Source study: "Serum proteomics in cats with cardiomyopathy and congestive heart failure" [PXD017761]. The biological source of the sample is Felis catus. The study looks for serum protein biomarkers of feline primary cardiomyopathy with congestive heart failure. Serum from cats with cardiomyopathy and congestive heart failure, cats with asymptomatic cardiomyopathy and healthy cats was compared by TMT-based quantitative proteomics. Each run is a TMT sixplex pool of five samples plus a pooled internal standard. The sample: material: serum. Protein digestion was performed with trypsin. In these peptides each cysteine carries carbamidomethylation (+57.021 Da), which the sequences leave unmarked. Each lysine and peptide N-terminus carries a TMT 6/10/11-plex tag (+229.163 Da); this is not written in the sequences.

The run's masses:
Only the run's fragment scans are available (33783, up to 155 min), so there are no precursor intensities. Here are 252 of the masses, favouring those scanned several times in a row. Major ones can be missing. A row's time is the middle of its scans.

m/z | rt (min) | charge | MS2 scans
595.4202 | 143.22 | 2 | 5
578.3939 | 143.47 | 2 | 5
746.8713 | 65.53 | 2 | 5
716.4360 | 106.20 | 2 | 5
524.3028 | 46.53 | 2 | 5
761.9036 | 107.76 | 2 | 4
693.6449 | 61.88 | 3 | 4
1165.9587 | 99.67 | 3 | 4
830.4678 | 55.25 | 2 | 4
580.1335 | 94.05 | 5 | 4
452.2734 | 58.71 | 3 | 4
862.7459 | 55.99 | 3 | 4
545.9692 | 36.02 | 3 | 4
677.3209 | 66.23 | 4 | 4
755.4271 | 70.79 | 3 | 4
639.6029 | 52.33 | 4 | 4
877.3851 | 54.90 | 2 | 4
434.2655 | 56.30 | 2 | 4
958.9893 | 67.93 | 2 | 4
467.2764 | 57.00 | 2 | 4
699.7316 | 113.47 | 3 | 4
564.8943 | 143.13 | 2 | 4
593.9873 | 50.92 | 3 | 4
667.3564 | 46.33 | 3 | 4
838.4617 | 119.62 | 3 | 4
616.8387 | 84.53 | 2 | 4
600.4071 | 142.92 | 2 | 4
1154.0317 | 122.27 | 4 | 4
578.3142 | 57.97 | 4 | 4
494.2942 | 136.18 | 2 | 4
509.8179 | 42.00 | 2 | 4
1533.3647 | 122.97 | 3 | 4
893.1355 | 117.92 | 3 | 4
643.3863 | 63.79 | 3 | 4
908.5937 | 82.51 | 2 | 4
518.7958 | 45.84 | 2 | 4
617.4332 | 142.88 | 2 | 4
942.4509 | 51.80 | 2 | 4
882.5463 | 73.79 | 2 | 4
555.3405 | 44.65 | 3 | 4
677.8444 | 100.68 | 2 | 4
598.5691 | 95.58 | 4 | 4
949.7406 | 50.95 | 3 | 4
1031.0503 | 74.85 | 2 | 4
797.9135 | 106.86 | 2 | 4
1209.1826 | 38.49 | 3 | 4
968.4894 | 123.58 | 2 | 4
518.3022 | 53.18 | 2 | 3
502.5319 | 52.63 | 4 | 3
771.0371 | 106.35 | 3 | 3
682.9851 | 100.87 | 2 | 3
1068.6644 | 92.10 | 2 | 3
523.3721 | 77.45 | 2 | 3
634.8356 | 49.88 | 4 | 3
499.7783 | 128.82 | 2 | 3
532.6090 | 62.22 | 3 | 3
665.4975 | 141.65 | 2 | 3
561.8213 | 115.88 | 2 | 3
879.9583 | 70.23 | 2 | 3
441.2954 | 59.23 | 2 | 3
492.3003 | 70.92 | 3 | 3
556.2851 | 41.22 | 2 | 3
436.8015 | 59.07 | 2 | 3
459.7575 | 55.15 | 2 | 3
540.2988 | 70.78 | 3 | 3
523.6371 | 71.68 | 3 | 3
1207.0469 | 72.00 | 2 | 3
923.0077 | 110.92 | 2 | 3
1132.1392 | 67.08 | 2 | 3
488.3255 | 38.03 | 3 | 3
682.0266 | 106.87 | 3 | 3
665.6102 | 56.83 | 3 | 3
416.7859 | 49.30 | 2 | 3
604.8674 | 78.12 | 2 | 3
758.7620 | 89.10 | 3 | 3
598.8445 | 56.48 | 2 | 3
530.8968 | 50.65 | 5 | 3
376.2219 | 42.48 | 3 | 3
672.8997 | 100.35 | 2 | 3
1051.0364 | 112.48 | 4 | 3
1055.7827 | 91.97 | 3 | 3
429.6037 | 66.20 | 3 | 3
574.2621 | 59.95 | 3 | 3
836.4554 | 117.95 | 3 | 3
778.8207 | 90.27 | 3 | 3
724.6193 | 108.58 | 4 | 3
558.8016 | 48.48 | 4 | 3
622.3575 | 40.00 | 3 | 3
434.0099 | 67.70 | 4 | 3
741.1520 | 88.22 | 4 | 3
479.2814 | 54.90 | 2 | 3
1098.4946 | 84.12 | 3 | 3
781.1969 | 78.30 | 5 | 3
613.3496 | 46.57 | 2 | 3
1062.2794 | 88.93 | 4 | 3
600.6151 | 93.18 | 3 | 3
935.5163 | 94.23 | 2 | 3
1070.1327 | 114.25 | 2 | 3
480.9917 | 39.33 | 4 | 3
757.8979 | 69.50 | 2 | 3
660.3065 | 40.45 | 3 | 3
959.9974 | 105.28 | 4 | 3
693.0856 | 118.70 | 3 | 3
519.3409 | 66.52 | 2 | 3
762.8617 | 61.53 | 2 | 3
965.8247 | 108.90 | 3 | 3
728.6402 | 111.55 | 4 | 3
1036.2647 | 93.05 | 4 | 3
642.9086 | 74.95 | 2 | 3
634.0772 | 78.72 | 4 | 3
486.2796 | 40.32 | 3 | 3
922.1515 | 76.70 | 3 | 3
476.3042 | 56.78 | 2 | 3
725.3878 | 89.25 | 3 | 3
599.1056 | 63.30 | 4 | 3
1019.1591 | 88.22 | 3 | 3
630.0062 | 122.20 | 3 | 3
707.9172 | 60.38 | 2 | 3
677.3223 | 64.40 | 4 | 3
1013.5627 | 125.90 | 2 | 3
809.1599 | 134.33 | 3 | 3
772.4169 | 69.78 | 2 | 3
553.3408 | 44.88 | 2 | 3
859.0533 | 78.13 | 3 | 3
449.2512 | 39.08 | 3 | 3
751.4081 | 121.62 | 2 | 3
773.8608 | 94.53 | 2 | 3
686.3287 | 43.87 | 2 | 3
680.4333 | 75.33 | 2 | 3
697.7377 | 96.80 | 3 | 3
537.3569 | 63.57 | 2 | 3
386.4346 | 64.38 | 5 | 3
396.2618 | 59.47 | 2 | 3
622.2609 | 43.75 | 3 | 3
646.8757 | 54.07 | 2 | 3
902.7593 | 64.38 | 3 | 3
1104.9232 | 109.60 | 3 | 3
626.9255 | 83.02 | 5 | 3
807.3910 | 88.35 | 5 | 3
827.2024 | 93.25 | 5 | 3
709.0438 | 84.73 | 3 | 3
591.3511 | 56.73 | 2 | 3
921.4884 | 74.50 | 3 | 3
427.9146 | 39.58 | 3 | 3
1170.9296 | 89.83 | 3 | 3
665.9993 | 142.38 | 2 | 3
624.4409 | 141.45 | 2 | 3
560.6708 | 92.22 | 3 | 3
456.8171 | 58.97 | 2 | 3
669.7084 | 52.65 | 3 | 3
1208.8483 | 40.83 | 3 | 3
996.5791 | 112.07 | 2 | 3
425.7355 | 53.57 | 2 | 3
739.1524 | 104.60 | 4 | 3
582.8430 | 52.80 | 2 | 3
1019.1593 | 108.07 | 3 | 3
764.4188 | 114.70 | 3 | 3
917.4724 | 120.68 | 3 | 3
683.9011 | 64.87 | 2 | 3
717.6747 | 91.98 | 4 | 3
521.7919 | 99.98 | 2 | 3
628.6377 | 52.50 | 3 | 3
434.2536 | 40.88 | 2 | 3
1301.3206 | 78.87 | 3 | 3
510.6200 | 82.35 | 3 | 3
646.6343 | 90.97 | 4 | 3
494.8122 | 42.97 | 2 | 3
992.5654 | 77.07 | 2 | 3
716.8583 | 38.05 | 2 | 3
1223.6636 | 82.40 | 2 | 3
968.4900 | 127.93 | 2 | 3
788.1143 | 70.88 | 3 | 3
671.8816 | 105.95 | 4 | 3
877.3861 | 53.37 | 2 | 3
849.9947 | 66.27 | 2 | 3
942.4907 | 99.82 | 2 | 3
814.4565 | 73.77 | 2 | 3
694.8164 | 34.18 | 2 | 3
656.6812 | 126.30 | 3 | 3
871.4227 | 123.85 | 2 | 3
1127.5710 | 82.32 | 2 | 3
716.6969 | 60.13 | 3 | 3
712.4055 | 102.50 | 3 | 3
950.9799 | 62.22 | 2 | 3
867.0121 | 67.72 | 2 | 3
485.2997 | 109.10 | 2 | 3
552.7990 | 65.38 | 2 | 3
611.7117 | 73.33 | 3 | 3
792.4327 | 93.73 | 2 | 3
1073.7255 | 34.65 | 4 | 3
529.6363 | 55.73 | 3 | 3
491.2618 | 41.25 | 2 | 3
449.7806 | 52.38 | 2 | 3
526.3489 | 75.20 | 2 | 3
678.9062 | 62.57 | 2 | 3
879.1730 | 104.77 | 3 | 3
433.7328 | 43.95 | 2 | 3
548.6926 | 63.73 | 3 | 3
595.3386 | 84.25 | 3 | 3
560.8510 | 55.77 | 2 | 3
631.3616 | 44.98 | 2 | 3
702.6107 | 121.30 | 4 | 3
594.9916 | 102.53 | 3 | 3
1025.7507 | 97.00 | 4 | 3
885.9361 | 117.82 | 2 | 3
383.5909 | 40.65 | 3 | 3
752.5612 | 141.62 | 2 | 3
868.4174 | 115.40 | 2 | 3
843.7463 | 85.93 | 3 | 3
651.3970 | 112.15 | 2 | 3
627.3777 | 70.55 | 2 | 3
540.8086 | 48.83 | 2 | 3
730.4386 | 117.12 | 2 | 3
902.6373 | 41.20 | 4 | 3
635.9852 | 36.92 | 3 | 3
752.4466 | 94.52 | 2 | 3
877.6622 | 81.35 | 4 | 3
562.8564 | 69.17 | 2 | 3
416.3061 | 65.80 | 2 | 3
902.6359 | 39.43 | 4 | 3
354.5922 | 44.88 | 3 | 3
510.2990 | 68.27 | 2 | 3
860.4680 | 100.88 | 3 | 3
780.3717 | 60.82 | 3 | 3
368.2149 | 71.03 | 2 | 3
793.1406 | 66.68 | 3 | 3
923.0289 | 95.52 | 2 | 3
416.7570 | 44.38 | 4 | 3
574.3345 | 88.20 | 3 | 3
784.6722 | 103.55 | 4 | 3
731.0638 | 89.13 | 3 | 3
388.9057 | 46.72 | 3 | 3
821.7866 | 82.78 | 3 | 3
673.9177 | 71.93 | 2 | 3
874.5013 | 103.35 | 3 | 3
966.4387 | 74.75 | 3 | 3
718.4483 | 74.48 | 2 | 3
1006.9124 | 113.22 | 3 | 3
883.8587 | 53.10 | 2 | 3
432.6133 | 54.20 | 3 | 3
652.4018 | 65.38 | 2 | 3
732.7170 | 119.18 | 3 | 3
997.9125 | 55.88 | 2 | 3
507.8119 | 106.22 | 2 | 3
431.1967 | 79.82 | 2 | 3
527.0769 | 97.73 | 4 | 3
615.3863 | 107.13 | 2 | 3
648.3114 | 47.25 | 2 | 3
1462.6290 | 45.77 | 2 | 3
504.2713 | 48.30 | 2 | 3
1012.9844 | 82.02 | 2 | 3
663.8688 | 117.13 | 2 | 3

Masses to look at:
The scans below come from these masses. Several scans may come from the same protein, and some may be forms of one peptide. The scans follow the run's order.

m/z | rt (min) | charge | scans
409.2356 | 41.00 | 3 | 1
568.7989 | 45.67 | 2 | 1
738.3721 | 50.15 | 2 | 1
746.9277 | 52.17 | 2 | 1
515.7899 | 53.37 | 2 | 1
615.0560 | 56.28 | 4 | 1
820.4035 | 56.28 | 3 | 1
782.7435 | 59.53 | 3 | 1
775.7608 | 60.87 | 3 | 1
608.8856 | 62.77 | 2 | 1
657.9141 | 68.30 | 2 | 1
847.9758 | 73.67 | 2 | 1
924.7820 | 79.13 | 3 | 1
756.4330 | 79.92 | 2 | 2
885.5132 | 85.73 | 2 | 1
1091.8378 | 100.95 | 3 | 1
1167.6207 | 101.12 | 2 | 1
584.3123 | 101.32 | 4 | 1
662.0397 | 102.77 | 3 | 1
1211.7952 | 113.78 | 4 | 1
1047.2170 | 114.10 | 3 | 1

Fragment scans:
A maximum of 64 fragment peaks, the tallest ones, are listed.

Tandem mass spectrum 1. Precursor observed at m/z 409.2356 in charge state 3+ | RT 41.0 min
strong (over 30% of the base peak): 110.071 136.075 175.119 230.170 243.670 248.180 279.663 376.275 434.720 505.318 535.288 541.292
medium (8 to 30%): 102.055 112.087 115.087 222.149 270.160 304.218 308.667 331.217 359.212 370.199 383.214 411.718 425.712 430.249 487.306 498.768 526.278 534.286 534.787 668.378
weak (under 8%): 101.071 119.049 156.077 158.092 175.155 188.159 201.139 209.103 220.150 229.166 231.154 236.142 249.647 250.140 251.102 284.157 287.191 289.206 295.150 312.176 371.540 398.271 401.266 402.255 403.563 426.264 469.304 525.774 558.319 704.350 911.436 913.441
Annotated peaks: none
Candidate peptides: unassigned

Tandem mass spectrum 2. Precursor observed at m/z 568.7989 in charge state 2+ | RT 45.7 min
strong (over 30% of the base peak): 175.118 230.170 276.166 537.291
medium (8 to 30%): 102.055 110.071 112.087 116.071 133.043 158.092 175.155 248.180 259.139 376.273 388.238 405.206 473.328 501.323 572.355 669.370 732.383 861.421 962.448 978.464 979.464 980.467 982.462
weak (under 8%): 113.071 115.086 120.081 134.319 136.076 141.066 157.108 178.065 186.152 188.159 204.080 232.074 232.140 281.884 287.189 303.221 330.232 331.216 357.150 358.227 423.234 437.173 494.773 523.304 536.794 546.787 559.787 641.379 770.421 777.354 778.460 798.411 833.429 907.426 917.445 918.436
Annotated peaks:
102.06 → imm E
112.09 → imm R-NH3
133.04 → imm C(cam)
157.11 → y(1)-H2O+
158.09 → y(1)-NH3+
175.12 → y(1)+
230.17 → tag ion
259.14 → y(2)-NH3+
276.17 → y(2)+
303.22 → a(1)+
331.22 → b(1)+
388.24 → b(2)+
405.21 → y(3)+
473.33 → a(3)+
501.32 → b(3)+
559.79 → precursor-H2O++
572.36 → b(4)+
732.38 → b(5)+
833.43 → a(6)+
861.42 → b(6)+
Candidate peptides: {"TGIACETR": "99%"}

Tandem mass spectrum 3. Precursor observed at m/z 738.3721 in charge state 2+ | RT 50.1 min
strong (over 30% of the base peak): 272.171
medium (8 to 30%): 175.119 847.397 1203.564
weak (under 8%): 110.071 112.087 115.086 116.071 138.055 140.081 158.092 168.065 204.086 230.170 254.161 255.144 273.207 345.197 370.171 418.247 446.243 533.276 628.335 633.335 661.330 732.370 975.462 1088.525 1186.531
Annotated peaks:
112.09 → imm R-NH3
158.09 → y(1)-NH3+
175.12 → y(1)+
230.17 → tag ion
254.16 → y(2)-H2O+
255.14 → y(2)-NH3+
272.17 → y(2)+
345.20 → b(1)+
370.17 → y(3)-NH3+
418.25 → a(2)+
446.24 → b(2)+
533.28 → b(3)+
628.34 → y(5)+
633.34 → a(4)+
661.33 → b(4)+
732.37 → b(5)+
847.40 → b(6)+
975.46 → b(7)+
1186.53 → b(9)-NH3+
1203.56 → b(9)+
Candidate peptides: {"DTSQADQIDPR as its M+1 isotope": "99%"}

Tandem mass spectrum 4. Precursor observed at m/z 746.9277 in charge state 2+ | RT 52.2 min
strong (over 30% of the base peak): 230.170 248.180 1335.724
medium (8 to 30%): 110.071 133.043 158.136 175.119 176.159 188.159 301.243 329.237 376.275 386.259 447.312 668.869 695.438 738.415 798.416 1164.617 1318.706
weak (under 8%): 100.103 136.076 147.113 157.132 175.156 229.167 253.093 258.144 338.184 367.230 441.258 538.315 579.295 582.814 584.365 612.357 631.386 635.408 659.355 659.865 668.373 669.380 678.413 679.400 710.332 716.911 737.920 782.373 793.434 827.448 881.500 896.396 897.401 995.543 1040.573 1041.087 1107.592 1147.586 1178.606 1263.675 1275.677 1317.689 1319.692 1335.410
Annotated peaks:
136.08 → imm Y
175.12 → y(1)+
230.17 → tag ion
301.24 → a(1)+
329.24 → b(1)+
338.18 → y(2)+
386.26 → b(2)+
441.26 → y(5)++
582.81 → y(8)++
612.36 → b(4)+
659.87 → b(8)++
678.41 → y(3)-NH3+
695.44 → y(3)+
737.92 → precursor-H2O++
738.42 → precursor-NH3++
793.43 → y(4)-NH3+
798.42 → b(6)+
881.50 → y(5)+
1107.59 → y(7)+
1147.59 → y(8)-NH3+
1164.62 → y(8)+
Candidate peptides: {"VGPEADKYR": "99%"}

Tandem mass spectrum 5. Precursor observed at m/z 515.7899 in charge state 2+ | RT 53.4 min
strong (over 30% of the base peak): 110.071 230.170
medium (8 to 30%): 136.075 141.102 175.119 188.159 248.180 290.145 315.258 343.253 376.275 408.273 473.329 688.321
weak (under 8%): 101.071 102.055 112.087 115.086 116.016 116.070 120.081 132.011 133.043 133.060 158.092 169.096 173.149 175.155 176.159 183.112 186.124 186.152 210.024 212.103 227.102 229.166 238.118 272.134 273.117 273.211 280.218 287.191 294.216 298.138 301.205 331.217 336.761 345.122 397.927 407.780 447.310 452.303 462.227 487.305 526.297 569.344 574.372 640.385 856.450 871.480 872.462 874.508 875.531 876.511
Annotated peaks:
102.06 → imm E
112.09 → imm R-NH3
158.09 → y(1)-NH3+
175.12 → y(1)+
230.17 → tag ion
272.13 → y(2)-H2O+
273.12 → y(2)-NH3+
290.15 → y(2)+
315.26 → a(1)+
343.25 → b(1)+
462.23 → y(4)+
569.34 → b(3)+
640.39 → b(4)+
688.32 → y(6)+
856.45 → b(6)+
Candidate peptides: {"IPEATN[+0.9840]R": "98%"}

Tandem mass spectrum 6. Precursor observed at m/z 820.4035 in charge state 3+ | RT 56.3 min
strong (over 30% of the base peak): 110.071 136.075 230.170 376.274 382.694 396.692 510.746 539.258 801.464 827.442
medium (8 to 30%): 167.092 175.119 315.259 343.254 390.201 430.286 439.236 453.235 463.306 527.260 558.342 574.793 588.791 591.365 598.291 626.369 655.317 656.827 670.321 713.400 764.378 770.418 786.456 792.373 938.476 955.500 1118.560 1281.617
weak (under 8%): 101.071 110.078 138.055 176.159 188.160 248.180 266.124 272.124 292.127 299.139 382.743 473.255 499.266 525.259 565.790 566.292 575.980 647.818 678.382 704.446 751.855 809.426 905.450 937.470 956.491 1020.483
Annotated peaks:
101.07 → imm Q
110.07 → imm H
136.08 → imm Y
230.17 → tag ion
266.12 → int HAG
272.12 → int N[+0.9840]GV
292.13 → int YQ
376.27 → y(1)+
390.20 → b(1)+
396.69 → b(5)++
453.24 → b(6)++
463.31 → y(2)+
499.27 → a(2)+
510.75 → b(7)++
527.26 → b(2)+
539.26 → b(8)++
588.79 → b(9)++
598.29 → b(3)+
626.37 → y(3)+
655.32 → b(4)+
670.32 → b(10)++
713.40 → y(4)+
751.86 → b(11)++
764.38 → a(5)+
770.42 → y(5)+
792.37 → b(5)+
809.43 → y(6)-H2O+
827.44 → y(6)+
905.45 → b(6)+
938.48 → y(7)-NH3+
955.50 → y(7)+
1020.48 → b(7)+
1118.56 → y(8)+
1281.62 → y(9)+
Candidate peptides: {"CHAGHLN[+0.9840]GVYYQGGSYSK as its M+2 isotope": "90%"}

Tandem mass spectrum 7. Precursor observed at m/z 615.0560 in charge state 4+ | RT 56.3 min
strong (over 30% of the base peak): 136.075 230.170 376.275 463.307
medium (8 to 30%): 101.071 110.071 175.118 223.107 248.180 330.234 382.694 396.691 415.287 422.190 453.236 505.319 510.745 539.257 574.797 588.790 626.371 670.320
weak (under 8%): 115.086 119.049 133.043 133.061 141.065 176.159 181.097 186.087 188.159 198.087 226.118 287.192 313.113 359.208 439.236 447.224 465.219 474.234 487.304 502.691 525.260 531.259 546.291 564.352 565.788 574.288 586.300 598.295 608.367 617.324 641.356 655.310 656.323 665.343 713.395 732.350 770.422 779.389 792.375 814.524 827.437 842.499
Annotated peaks:
101.07 → imm Q
110.07 → imm H
133.04 → imm C(cam)
136.08 → imm Y
186.09 → int QG
230.17 → tag ion
376.28 → y(1)+
396.69 → b(5)++
447.22 → b(10)+++
453.24 → b(6)++
463.31 → y(2)+
510.75 → b(7)++
539.26 → b(8)++
588.79 → b(9)++
598.30 → b(3)+
626.37 → y(3)+
655.31 → b(4)+
670.32 → b(10)++
713.40 → y(4)+
770.42 → y(5)+
792.38 → b(5)+
827.44 → y(6)+
Candidate peptides: {"CHAGHLN[+0.9840]GVYYQGGSYSK": "98%"}

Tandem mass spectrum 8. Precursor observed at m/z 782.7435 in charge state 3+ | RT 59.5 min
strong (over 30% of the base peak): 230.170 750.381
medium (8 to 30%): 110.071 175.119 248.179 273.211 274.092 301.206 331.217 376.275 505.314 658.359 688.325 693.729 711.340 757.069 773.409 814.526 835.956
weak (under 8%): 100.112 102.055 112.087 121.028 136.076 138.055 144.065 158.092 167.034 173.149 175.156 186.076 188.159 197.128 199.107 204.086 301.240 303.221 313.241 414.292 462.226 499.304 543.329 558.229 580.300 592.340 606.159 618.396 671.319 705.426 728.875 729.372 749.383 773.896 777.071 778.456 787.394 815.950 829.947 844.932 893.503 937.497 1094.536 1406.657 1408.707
Against scan 5, the neutral mass is about 1315.64 Da heavier. Shared peaks include that scan's y(1)+, y(4)+ and y(6)+.
Annotated peaks:
102.06 → imm E
112.09 → imm R-NH3
158.09 → y(1)-NH3+
175.12 → y(1)+
230.17 → tag ion
273.21 → a(1)+
301.21 → b(1)+
414.29 → b(2)+
462.23 → y(4)+
543.33 → b(3)+
658.36 → b(4)+
688.33 → y(6)+
773.41 → b(10)++
777.07 → precursor-NH3+++
787.39 → b(5)+
829.95 → b(11)++
844.93 → y(13)++
Candidate peptides: {"AIEDEGSEQKIPEATN[+0.9840]R": "98%"}

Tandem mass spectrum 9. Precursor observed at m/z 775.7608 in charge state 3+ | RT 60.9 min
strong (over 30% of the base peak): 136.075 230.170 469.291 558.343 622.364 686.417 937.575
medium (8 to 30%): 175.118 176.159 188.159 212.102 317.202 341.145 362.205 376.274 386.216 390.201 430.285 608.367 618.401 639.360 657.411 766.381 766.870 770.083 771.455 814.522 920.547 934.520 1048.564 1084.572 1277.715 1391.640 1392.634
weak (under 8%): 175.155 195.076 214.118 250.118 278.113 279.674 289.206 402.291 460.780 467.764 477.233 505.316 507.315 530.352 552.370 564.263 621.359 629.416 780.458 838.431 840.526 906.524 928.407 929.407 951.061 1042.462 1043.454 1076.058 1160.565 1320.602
Annotated peaks:
136.08 → imm Y
175.12 → y(1)+
212.10 → int NP
214.12 → int VN
230.17 → tag ion
250.12 → int NY-CO
278.11 → int NY
289.21 → a(1)+
317.20 → b(1)+
341.15 → int PNE
386.22 → y(3)+
402.29 → a(2)+
430.29 → b(2)+
460.78 → y(6)-NH3++
469.29 → y(6)++
530.35 → a(3)+
552.37 → int PPK
558.34 → b(3)+
629.42 → a(4)+
639.36 → y(9)++
657.41 → b(4)+
770.08 → precursor-NH3+++
771.46 → b(5)+
840.53 → y(5)+
906.52 → a(6)+
920.55 → y(6)-NH3+
934.52 → b(6)+
937.58 → y(6)+
1048.56 → b(7)+
1277.72 → y(9)+
Candidate peptides: {"SIQVNYNPNEPPKPNR": "99%"}

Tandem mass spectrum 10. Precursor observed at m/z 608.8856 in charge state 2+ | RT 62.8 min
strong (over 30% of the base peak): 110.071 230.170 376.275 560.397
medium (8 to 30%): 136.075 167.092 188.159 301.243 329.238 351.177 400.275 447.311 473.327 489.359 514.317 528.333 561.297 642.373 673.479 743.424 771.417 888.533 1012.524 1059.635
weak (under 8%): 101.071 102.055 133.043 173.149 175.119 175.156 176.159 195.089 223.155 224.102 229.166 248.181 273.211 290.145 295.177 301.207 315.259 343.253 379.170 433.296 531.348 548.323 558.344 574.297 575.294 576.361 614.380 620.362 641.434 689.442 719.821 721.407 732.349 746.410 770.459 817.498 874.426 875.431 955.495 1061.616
Annotated peaks:
101.07 → imm Q
102.06 → imm E
230.17 → tag ion
301.24 → a(1)+
329.24 → b(1)+
376.28 → y(1)+
400.28 → b(2)+
447.31 → y(2)+
528.33 → b(3)+
558.34 → y(3)-H2O+
689.44 → y(4)+
770.46 → b(5)+
817.50 → y(5)+
888.53 → y(6)+
Candidate peptides: {"VAQLEAK": "99%"}
Probable co-eluting peptide: LGNQEPSGHIALK (3+, m/z 608.02): y(2)+ 489.36, b(3)+ 514.32, y(3)+ 560.40, b(4)+ 642.37, y(4)+ 673.48, b(5)+ 771.42, b(8)+ 1012.52

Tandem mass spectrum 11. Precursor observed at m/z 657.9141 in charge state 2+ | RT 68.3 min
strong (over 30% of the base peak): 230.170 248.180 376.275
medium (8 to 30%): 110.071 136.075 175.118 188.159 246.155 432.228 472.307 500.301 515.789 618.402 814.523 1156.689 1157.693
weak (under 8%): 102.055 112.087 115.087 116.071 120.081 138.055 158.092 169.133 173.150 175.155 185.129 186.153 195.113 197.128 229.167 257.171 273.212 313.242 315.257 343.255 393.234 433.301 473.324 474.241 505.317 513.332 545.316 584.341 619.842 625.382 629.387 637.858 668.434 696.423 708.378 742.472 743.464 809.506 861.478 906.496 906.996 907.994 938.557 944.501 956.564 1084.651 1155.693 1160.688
Annotated peaks:
102.06 → imm E
230.17 → tag ion
376.28 → y(1)+
505.32 → y(2)+
618.40 → y(3)+
625.38 → b(4)+
696.42 → b(5)+
809.51 → b(6)+
938.56 → b(7)+
Candidate peptides: {"QVAPAIEK as its M+1 isotope": "40%"}

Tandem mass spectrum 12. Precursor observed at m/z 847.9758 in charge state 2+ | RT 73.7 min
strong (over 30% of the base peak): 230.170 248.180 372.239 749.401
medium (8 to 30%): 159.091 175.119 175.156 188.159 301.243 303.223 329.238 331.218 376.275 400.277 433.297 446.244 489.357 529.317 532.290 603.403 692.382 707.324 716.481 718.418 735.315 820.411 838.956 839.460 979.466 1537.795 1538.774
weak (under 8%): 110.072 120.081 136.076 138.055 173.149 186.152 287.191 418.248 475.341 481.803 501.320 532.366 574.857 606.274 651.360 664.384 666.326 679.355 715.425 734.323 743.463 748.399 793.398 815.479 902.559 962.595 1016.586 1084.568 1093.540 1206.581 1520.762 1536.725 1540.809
Annotated peaks:
120.08 → imm F
230.17 → tag ion
303.22 → a(1)+
331.22 → b(1)+
376.28 → y(1)+
418.25 → b(2)+
489.36 → y(2)+
532.29 → b(3)+
603.40 → y(3)+
651.36 → a(4)+
679.36 → b(4)+
716.48 → y(4)+
793.40 → b(5)+
838.96 → precursor-H2O++
839.46 → precursor-NH3++
902.56 → y(6)+
979.47 → b(7)+
1016.59 → y(7)+
1206.58 → b(9)+
Candidate peptides: {"TSNFNADINLK": "99%"}

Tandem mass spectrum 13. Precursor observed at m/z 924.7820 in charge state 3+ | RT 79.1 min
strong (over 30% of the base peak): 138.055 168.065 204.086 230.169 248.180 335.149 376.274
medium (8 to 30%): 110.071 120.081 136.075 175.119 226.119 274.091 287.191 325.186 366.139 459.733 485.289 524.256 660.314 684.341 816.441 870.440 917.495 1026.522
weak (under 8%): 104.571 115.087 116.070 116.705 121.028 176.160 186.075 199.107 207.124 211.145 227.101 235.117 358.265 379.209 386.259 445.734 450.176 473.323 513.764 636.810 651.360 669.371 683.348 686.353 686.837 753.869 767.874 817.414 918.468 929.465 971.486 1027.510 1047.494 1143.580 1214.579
Annotated peaks:
120.08 → imm F
175.12 → y(1)+
230.17 → tag ion
287.19 → b(1)+
335.15 → y(2)+
450.18 → y(3)+
485.29 → b(3)+
651.36 → b(5)-H2O+
660.31 → y(5)+
669.37 → b(5)+
816.44 → b(6)+
870.44 → y(7)+
917.50 → b(7)+
971.49 → y(8)+
1143.58 → b(9)+
1214.58 → y(10)+
Candidate peptides: {"GPTPSFTPETGQENETPLPIDCR": "99%"}

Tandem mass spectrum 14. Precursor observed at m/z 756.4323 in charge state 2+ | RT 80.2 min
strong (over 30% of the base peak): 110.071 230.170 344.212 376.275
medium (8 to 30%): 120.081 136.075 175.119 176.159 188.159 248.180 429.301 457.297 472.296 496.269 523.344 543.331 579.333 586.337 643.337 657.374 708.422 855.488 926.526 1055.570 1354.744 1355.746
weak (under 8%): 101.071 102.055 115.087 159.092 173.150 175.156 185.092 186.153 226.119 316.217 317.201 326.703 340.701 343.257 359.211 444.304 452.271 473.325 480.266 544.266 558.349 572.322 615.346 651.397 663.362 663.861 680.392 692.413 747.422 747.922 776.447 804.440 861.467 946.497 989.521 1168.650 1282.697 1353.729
Annotated peaks:
101.07 → imm Q
102.06 → imm E
120.08 → imm F
230.17 → tag ion
316.22 → a(1)+
344.21 → b(1)+
376.28 → y(1)+
429.30 → a(2)+
457.30 → b(2)+
523.34 → y(2)+
586.34 → b(3)+
651.40 → y(3)+
657.37 → b(4)+
708.42 → y(4)+
747.42 → precursor-H2O++
747.92 → precursor-NH3++
776.45 → a(5)+
804.44 → b(5)+
855.49 → y(5)+
861.47 → b(6)+
926.53 → y(6)+
989.52 → b(7)+
1055.57 → y(7)+
1168.65 → y(8)+
Candidate peptides: {"NIEAFGQFK": "99%"}

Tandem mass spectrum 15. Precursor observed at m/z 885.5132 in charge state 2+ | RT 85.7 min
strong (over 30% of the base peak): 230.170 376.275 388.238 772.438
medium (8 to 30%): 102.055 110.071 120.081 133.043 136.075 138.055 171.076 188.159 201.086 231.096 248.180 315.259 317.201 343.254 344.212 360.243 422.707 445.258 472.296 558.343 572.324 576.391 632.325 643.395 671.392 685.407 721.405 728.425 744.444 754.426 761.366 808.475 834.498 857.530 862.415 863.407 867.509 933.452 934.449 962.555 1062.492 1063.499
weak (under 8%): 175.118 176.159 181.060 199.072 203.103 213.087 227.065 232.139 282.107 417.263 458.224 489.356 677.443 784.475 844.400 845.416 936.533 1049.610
Annotated peaks:
136.08 → imm Y
230.17 → tag ion
344.21 → b(1)+
376.28 → y(1)+
417.26 → a(2)+
445.26 → b(2)+
489.36 → y(2)+
558.34 → b(3)+
576.39 → y(3)+
677.44 → y(4)+
721.41 → b(4)+
808.48 → y(5)+
834.50 → b(5)+
936.53 → y(6)+
962.56 → b(6)+
1049.61 → y(7)+
Candidate peptides: {"NTLYLQMTSLK": "75%"}

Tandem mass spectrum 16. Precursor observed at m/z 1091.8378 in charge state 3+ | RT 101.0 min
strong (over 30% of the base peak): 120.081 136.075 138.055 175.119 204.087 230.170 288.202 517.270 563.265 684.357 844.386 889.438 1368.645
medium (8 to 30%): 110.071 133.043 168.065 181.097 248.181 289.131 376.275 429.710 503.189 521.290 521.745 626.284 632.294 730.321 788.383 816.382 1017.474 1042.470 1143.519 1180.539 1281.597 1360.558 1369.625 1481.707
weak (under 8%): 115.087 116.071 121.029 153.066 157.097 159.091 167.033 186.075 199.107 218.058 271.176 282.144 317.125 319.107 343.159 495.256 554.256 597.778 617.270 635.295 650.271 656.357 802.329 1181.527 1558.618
Annotated peaks:
120.08 → imm F
133.04 → imm C(cam)
136.08 → imm Y
157.10 → int GV
175.12 → y(1)+
181.10 → int PT-H2O
199.11 → int PT
218.06 → int CG
230.17 → tag ion
271.18 → y(2)-NH3+
288.20 → y(2)+
317.13 → int CGV
319.11 → int TCG
343.16 → int NDL
517.27 → y(4)+
521.29 → b(3)+
632.29 → y(5)+
656.36 → a(4)+
684.36 → b(4)+
788.38 → y(7)+
816.38 → a(5)+
844.39 → b(5)+
889.44 → y(8)+
1017.47 → y(9)+
1042.47 → b(7)+
1143.52 → b(8)+
1180.54 → y(10)+
1281.60 → y(11)+
1360.56 → b(10)+
1368.65 → y(12)+
1481.71 → y(13)+
Candidate peptides: {"FGSYCPTTCGVADFLSTYQTGVDNDLR": "99%"}

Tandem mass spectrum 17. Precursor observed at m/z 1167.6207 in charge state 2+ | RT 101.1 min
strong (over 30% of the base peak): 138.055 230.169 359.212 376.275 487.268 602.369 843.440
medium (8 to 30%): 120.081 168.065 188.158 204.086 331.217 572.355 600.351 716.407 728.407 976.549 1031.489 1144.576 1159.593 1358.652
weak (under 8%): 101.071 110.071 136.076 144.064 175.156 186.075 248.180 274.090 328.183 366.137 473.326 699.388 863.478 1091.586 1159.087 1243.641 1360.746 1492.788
Annotated peaks:
101.07 → imm Q
120.08 → imm F
230.17 → tag ion
328.18 → int LVD
331.22 → a(1)+
359.21 → b(1)+
376.28 → y(1)+
487.27 → b(2)+
572.36 → a(3)+
600.35 → b(3)+
602.37 → y(3)+
699.39 → y(4)-NH3+
716.41 → y(4)+
728.41 → b(4)+
843.44 → b(5)+
863.48 → y(5)+
976.55 → y(6)+
1031.49 → b(7)+
1091.59 → y(7)+
1144.58 → b(8)+
1159.09 → precursor-NH3++
1159.59 → precursor-NH3++ isotope
1243.64 → b(9)+
1358.65 → b(10)+
1360.75 → y(10)+
Candidate peptides: {"EQLQDMGLVDLFNPEK": "99%"}

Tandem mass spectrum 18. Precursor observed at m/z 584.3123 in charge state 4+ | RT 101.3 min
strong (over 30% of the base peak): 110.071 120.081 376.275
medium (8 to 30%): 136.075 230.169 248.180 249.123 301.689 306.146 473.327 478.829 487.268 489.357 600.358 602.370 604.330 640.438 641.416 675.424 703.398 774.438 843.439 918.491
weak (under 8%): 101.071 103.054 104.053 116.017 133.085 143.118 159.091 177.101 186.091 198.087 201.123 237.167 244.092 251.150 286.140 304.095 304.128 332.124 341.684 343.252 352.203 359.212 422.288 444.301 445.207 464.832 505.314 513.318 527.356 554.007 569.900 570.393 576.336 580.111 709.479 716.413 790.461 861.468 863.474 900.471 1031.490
The same neutral mass as scan 17, in a different charge state and at about the same time. The peaks in common include that scan's b(2)+, b(3)+, b(5)+, b(7)+, y(1)+, y(3)+, y(4)+ and y(5)+.
Annotated peaks:
101.07 → imm Q
104.05 → imm M
120.08 → imm F
230.17 → tag ion
301.69 → y(3)++
304.10 → int DMG
359.21 → b(1)+
376.28 → y(1)+
487.27 → b(2)+
505.31 → y(2)+
600.36 → b(3)+
602.37 → y(3)+
716.41 → y(4)+
843.44 → b(5)+
863.47 → y(5)+
1031.49 → b(7)+
Candidate peptides: {"EQLQDMGLVDLFNPEK": "99%"}

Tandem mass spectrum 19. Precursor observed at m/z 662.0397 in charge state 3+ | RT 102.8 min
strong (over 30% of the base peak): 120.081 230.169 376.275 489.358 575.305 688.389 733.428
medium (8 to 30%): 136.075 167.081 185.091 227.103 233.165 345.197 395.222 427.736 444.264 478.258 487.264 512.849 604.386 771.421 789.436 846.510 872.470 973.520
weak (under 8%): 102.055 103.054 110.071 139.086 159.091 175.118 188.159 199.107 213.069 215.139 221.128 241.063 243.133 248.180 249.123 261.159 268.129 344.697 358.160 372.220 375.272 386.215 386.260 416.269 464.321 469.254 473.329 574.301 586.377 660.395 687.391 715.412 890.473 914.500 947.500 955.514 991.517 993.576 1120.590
Annotated peaks:
102.06 → imm E
120.08 → imm F
215.14 → int LT
221.13 → int TF-CO
230.17 → tag ion
233.17 → int FL-CO
243.13 → int LE
249.12 → int TF
261.16 → int FL
345.20 → b(1)+
358.16 → int LED
376.28 → y(1)+
416.27 → a(2)+
444.26 → b(2)+
489.36 → y(2)+
575.31 → b(3)+
586.38 → y(3)-H2O+
604.39 → y(3)+
660.40 → a(4)+
688.39 → b(4)+
715.41 → y(4)-H2O+
733.43 → y(4)+
771.42 → b(5)-H2O+
789.44 → b(5)+
846.51 → y(5)+
872.47 → b(6)-H2O+
973.52 → b(7)-H2O+
993.58 → y(6)+
1120.59 → b(8)-H2O+
Candidate peptides: {"DVMLTTTFLEDIK": "99%"}

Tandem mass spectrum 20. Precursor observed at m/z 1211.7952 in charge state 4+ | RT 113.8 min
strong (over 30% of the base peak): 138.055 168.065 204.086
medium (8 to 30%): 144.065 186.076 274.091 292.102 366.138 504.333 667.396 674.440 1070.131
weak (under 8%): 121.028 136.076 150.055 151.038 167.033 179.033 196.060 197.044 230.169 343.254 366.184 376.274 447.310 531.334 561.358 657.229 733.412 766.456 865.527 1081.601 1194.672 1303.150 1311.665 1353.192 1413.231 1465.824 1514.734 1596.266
Annotated peaks:
136.08 → imm Y
138.06 → HexNAc fragment oxonium
144.07 → HexNAc fragment oxonium
168.07 → HexNAc-2H2O oxonium
186.08 → HexNAc-H2O oxonium
204.09 → HexNAc oxonium
230.17 → tag ion
274.09 → NeuAc-H2O oxonium
292.10 → NeuAc oxonium
366.14 → HexHexNAc oxonium
376.27 → y(1)+
447.31 → y(2)+
504.33 → y(3)+
531.33 → b(3)+
657.23 → HexHexNAcNeuAc oxonium
667.40 → y(4)+
766.46 → y(5)+
865.53 → y(6)+
1081.60 → y(8)+
1194.67 → y(9)+
1311.67 → Y0++
1413.23 → Y1++
Candidate peptides: {"SITFNETYQDISEVVYGAK plus an N-glycan near 2222 Da; its composition is open": "90%"}

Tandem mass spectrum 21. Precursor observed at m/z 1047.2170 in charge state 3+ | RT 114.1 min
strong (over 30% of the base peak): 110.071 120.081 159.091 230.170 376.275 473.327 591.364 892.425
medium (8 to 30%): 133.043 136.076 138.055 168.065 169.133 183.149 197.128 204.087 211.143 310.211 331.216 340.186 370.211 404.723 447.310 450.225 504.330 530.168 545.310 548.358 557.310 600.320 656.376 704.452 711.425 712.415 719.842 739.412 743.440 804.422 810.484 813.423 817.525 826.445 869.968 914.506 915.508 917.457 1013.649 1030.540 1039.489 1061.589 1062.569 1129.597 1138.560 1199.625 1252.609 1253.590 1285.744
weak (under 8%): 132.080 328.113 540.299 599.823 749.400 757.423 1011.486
Annotated peaks:
120.08 → imm F
159.09 → imm W
230.17 → tag ion
310.21 → int PVL
331.22 → b(1)+
376.28 → y(1)+
504.33 → y(2)+
545.31 → b(3)+
591.36 → y(3)+
656.38 → y(10)-H2O++
704.45 → y(4)+
817.53 → y(5)+
892.43 → b(6)+
1013.65 → y(7)+
1039.49 → b(7)+
1138.56 → b(8)+
1252.61 → b(9)+
Candidate peptides: {"TVDMTDFVNWATSLNDSPVLISQK": "99%"}
Probable co-eluting peptide: TPEVTCLVVDLGPDDSDVQITWFVDNTQVYTAK (4+, m/z 1046.78): y(2)+ 447.31, y(3)+ 548.36, b(3)+ 557.31, y(4)+ 711.43, b(5)+ 757.42, y(5)+ 810.48, b(6)+ 917.46, b(7)+ 1030.54

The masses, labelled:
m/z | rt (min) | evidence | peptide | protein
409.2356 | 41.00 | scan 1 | unassigned | -
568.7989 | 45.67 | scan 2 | TGIACETR | Complement component C9 (A0ABI8A5A3)
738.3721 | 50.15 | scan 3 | DTSQADQIDPR as its M+1 isotope | PROC
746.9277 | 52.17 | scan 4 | VGPEADKYR | FGG
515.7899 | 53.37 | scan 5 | IPEATN[+0.9840]R | SERPINC1
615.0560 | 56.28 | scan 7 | CHAGHLN[+0.9840]GVYYQGGSYSK | FGG
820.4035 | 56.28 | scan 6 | CHAGHLN[+0.9840]GVYYQGGSYSK as its M+2 isotope | FGG
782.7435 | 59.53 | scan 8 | AIEDEGSEQKIPEATN[+0.9840]R | SERPINC1
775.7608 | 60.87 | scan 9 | SIQVNYNPNEPPKPNR | FGG
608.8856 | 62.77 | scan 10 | VAQLEAK | FGG
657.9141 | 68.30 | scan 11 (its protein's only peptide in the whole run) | QVAPAIEK as its M+1 isotope (only a guess) | MTCL1, if the peptide is right (rests on one peptide)
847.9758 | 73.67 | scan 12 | TSNFNADINLK | Complement component C9 (A0ABI8A5A3)
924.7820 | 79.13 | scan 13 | GPTPSFTPETGQENETPLPIDCR | Complement component C9 (A0ABI8A5A3)
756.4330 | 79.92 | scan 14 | NIEAFGQFK | Complement component C9 (A0ABI8A5A3)
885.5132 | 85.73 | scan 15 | NTLYLQMTSLK (uncertain) | -
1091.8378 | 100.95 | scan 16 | FGSYCPTTCGVADFLSTYQTGVDNDLR | FGG
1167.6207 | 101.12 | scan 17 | EQLQDMGLVDLFNPEK | SERPINC1
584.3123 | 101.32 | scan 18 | EQLQDMGLVDLFNPEK | SERPINC1
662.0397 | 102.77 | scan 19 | DVMLTTTFLEDIK | Complement component C9 (A0ABI8A5A3)
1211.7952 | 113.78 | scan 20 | SITFNETYQDISEVVYGAK plus an N-glycan near 2222 Da; its composition is open | SERPINC1
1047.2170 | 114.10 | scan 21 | TVDMTDFVNWATSLNDSPVLISQK | Complement component C9 (A0ABI8A5A3)

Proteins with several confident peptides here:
- Scans 2, 12, 13, 14, 19 and 21: 6 peptides of Complement component C9 (C9, A0ABI8A5A3). These scans cover residues 22-44, 66-74, 232-242, 317-329, 454-477 and 540-547 of its 562 residues.
- Scans 4, 6, 7, 9, 10 and 16: 5 peptides of Fibrinogen C-terminal domain-containing protein (FGG, A0ABI7YZQ5). These scans cover residues 41-67, 89-104, 154-160, 304-312 and 376-393 of its 448 residues.
- Scans 5, 8, 17, 18 and 20: 4 peptides of Serpin family C member 1 (SERPINC1, A0ABI7WBH0). These scans cover residues 62-78, 183-201 and 365-380 of its 449 residues.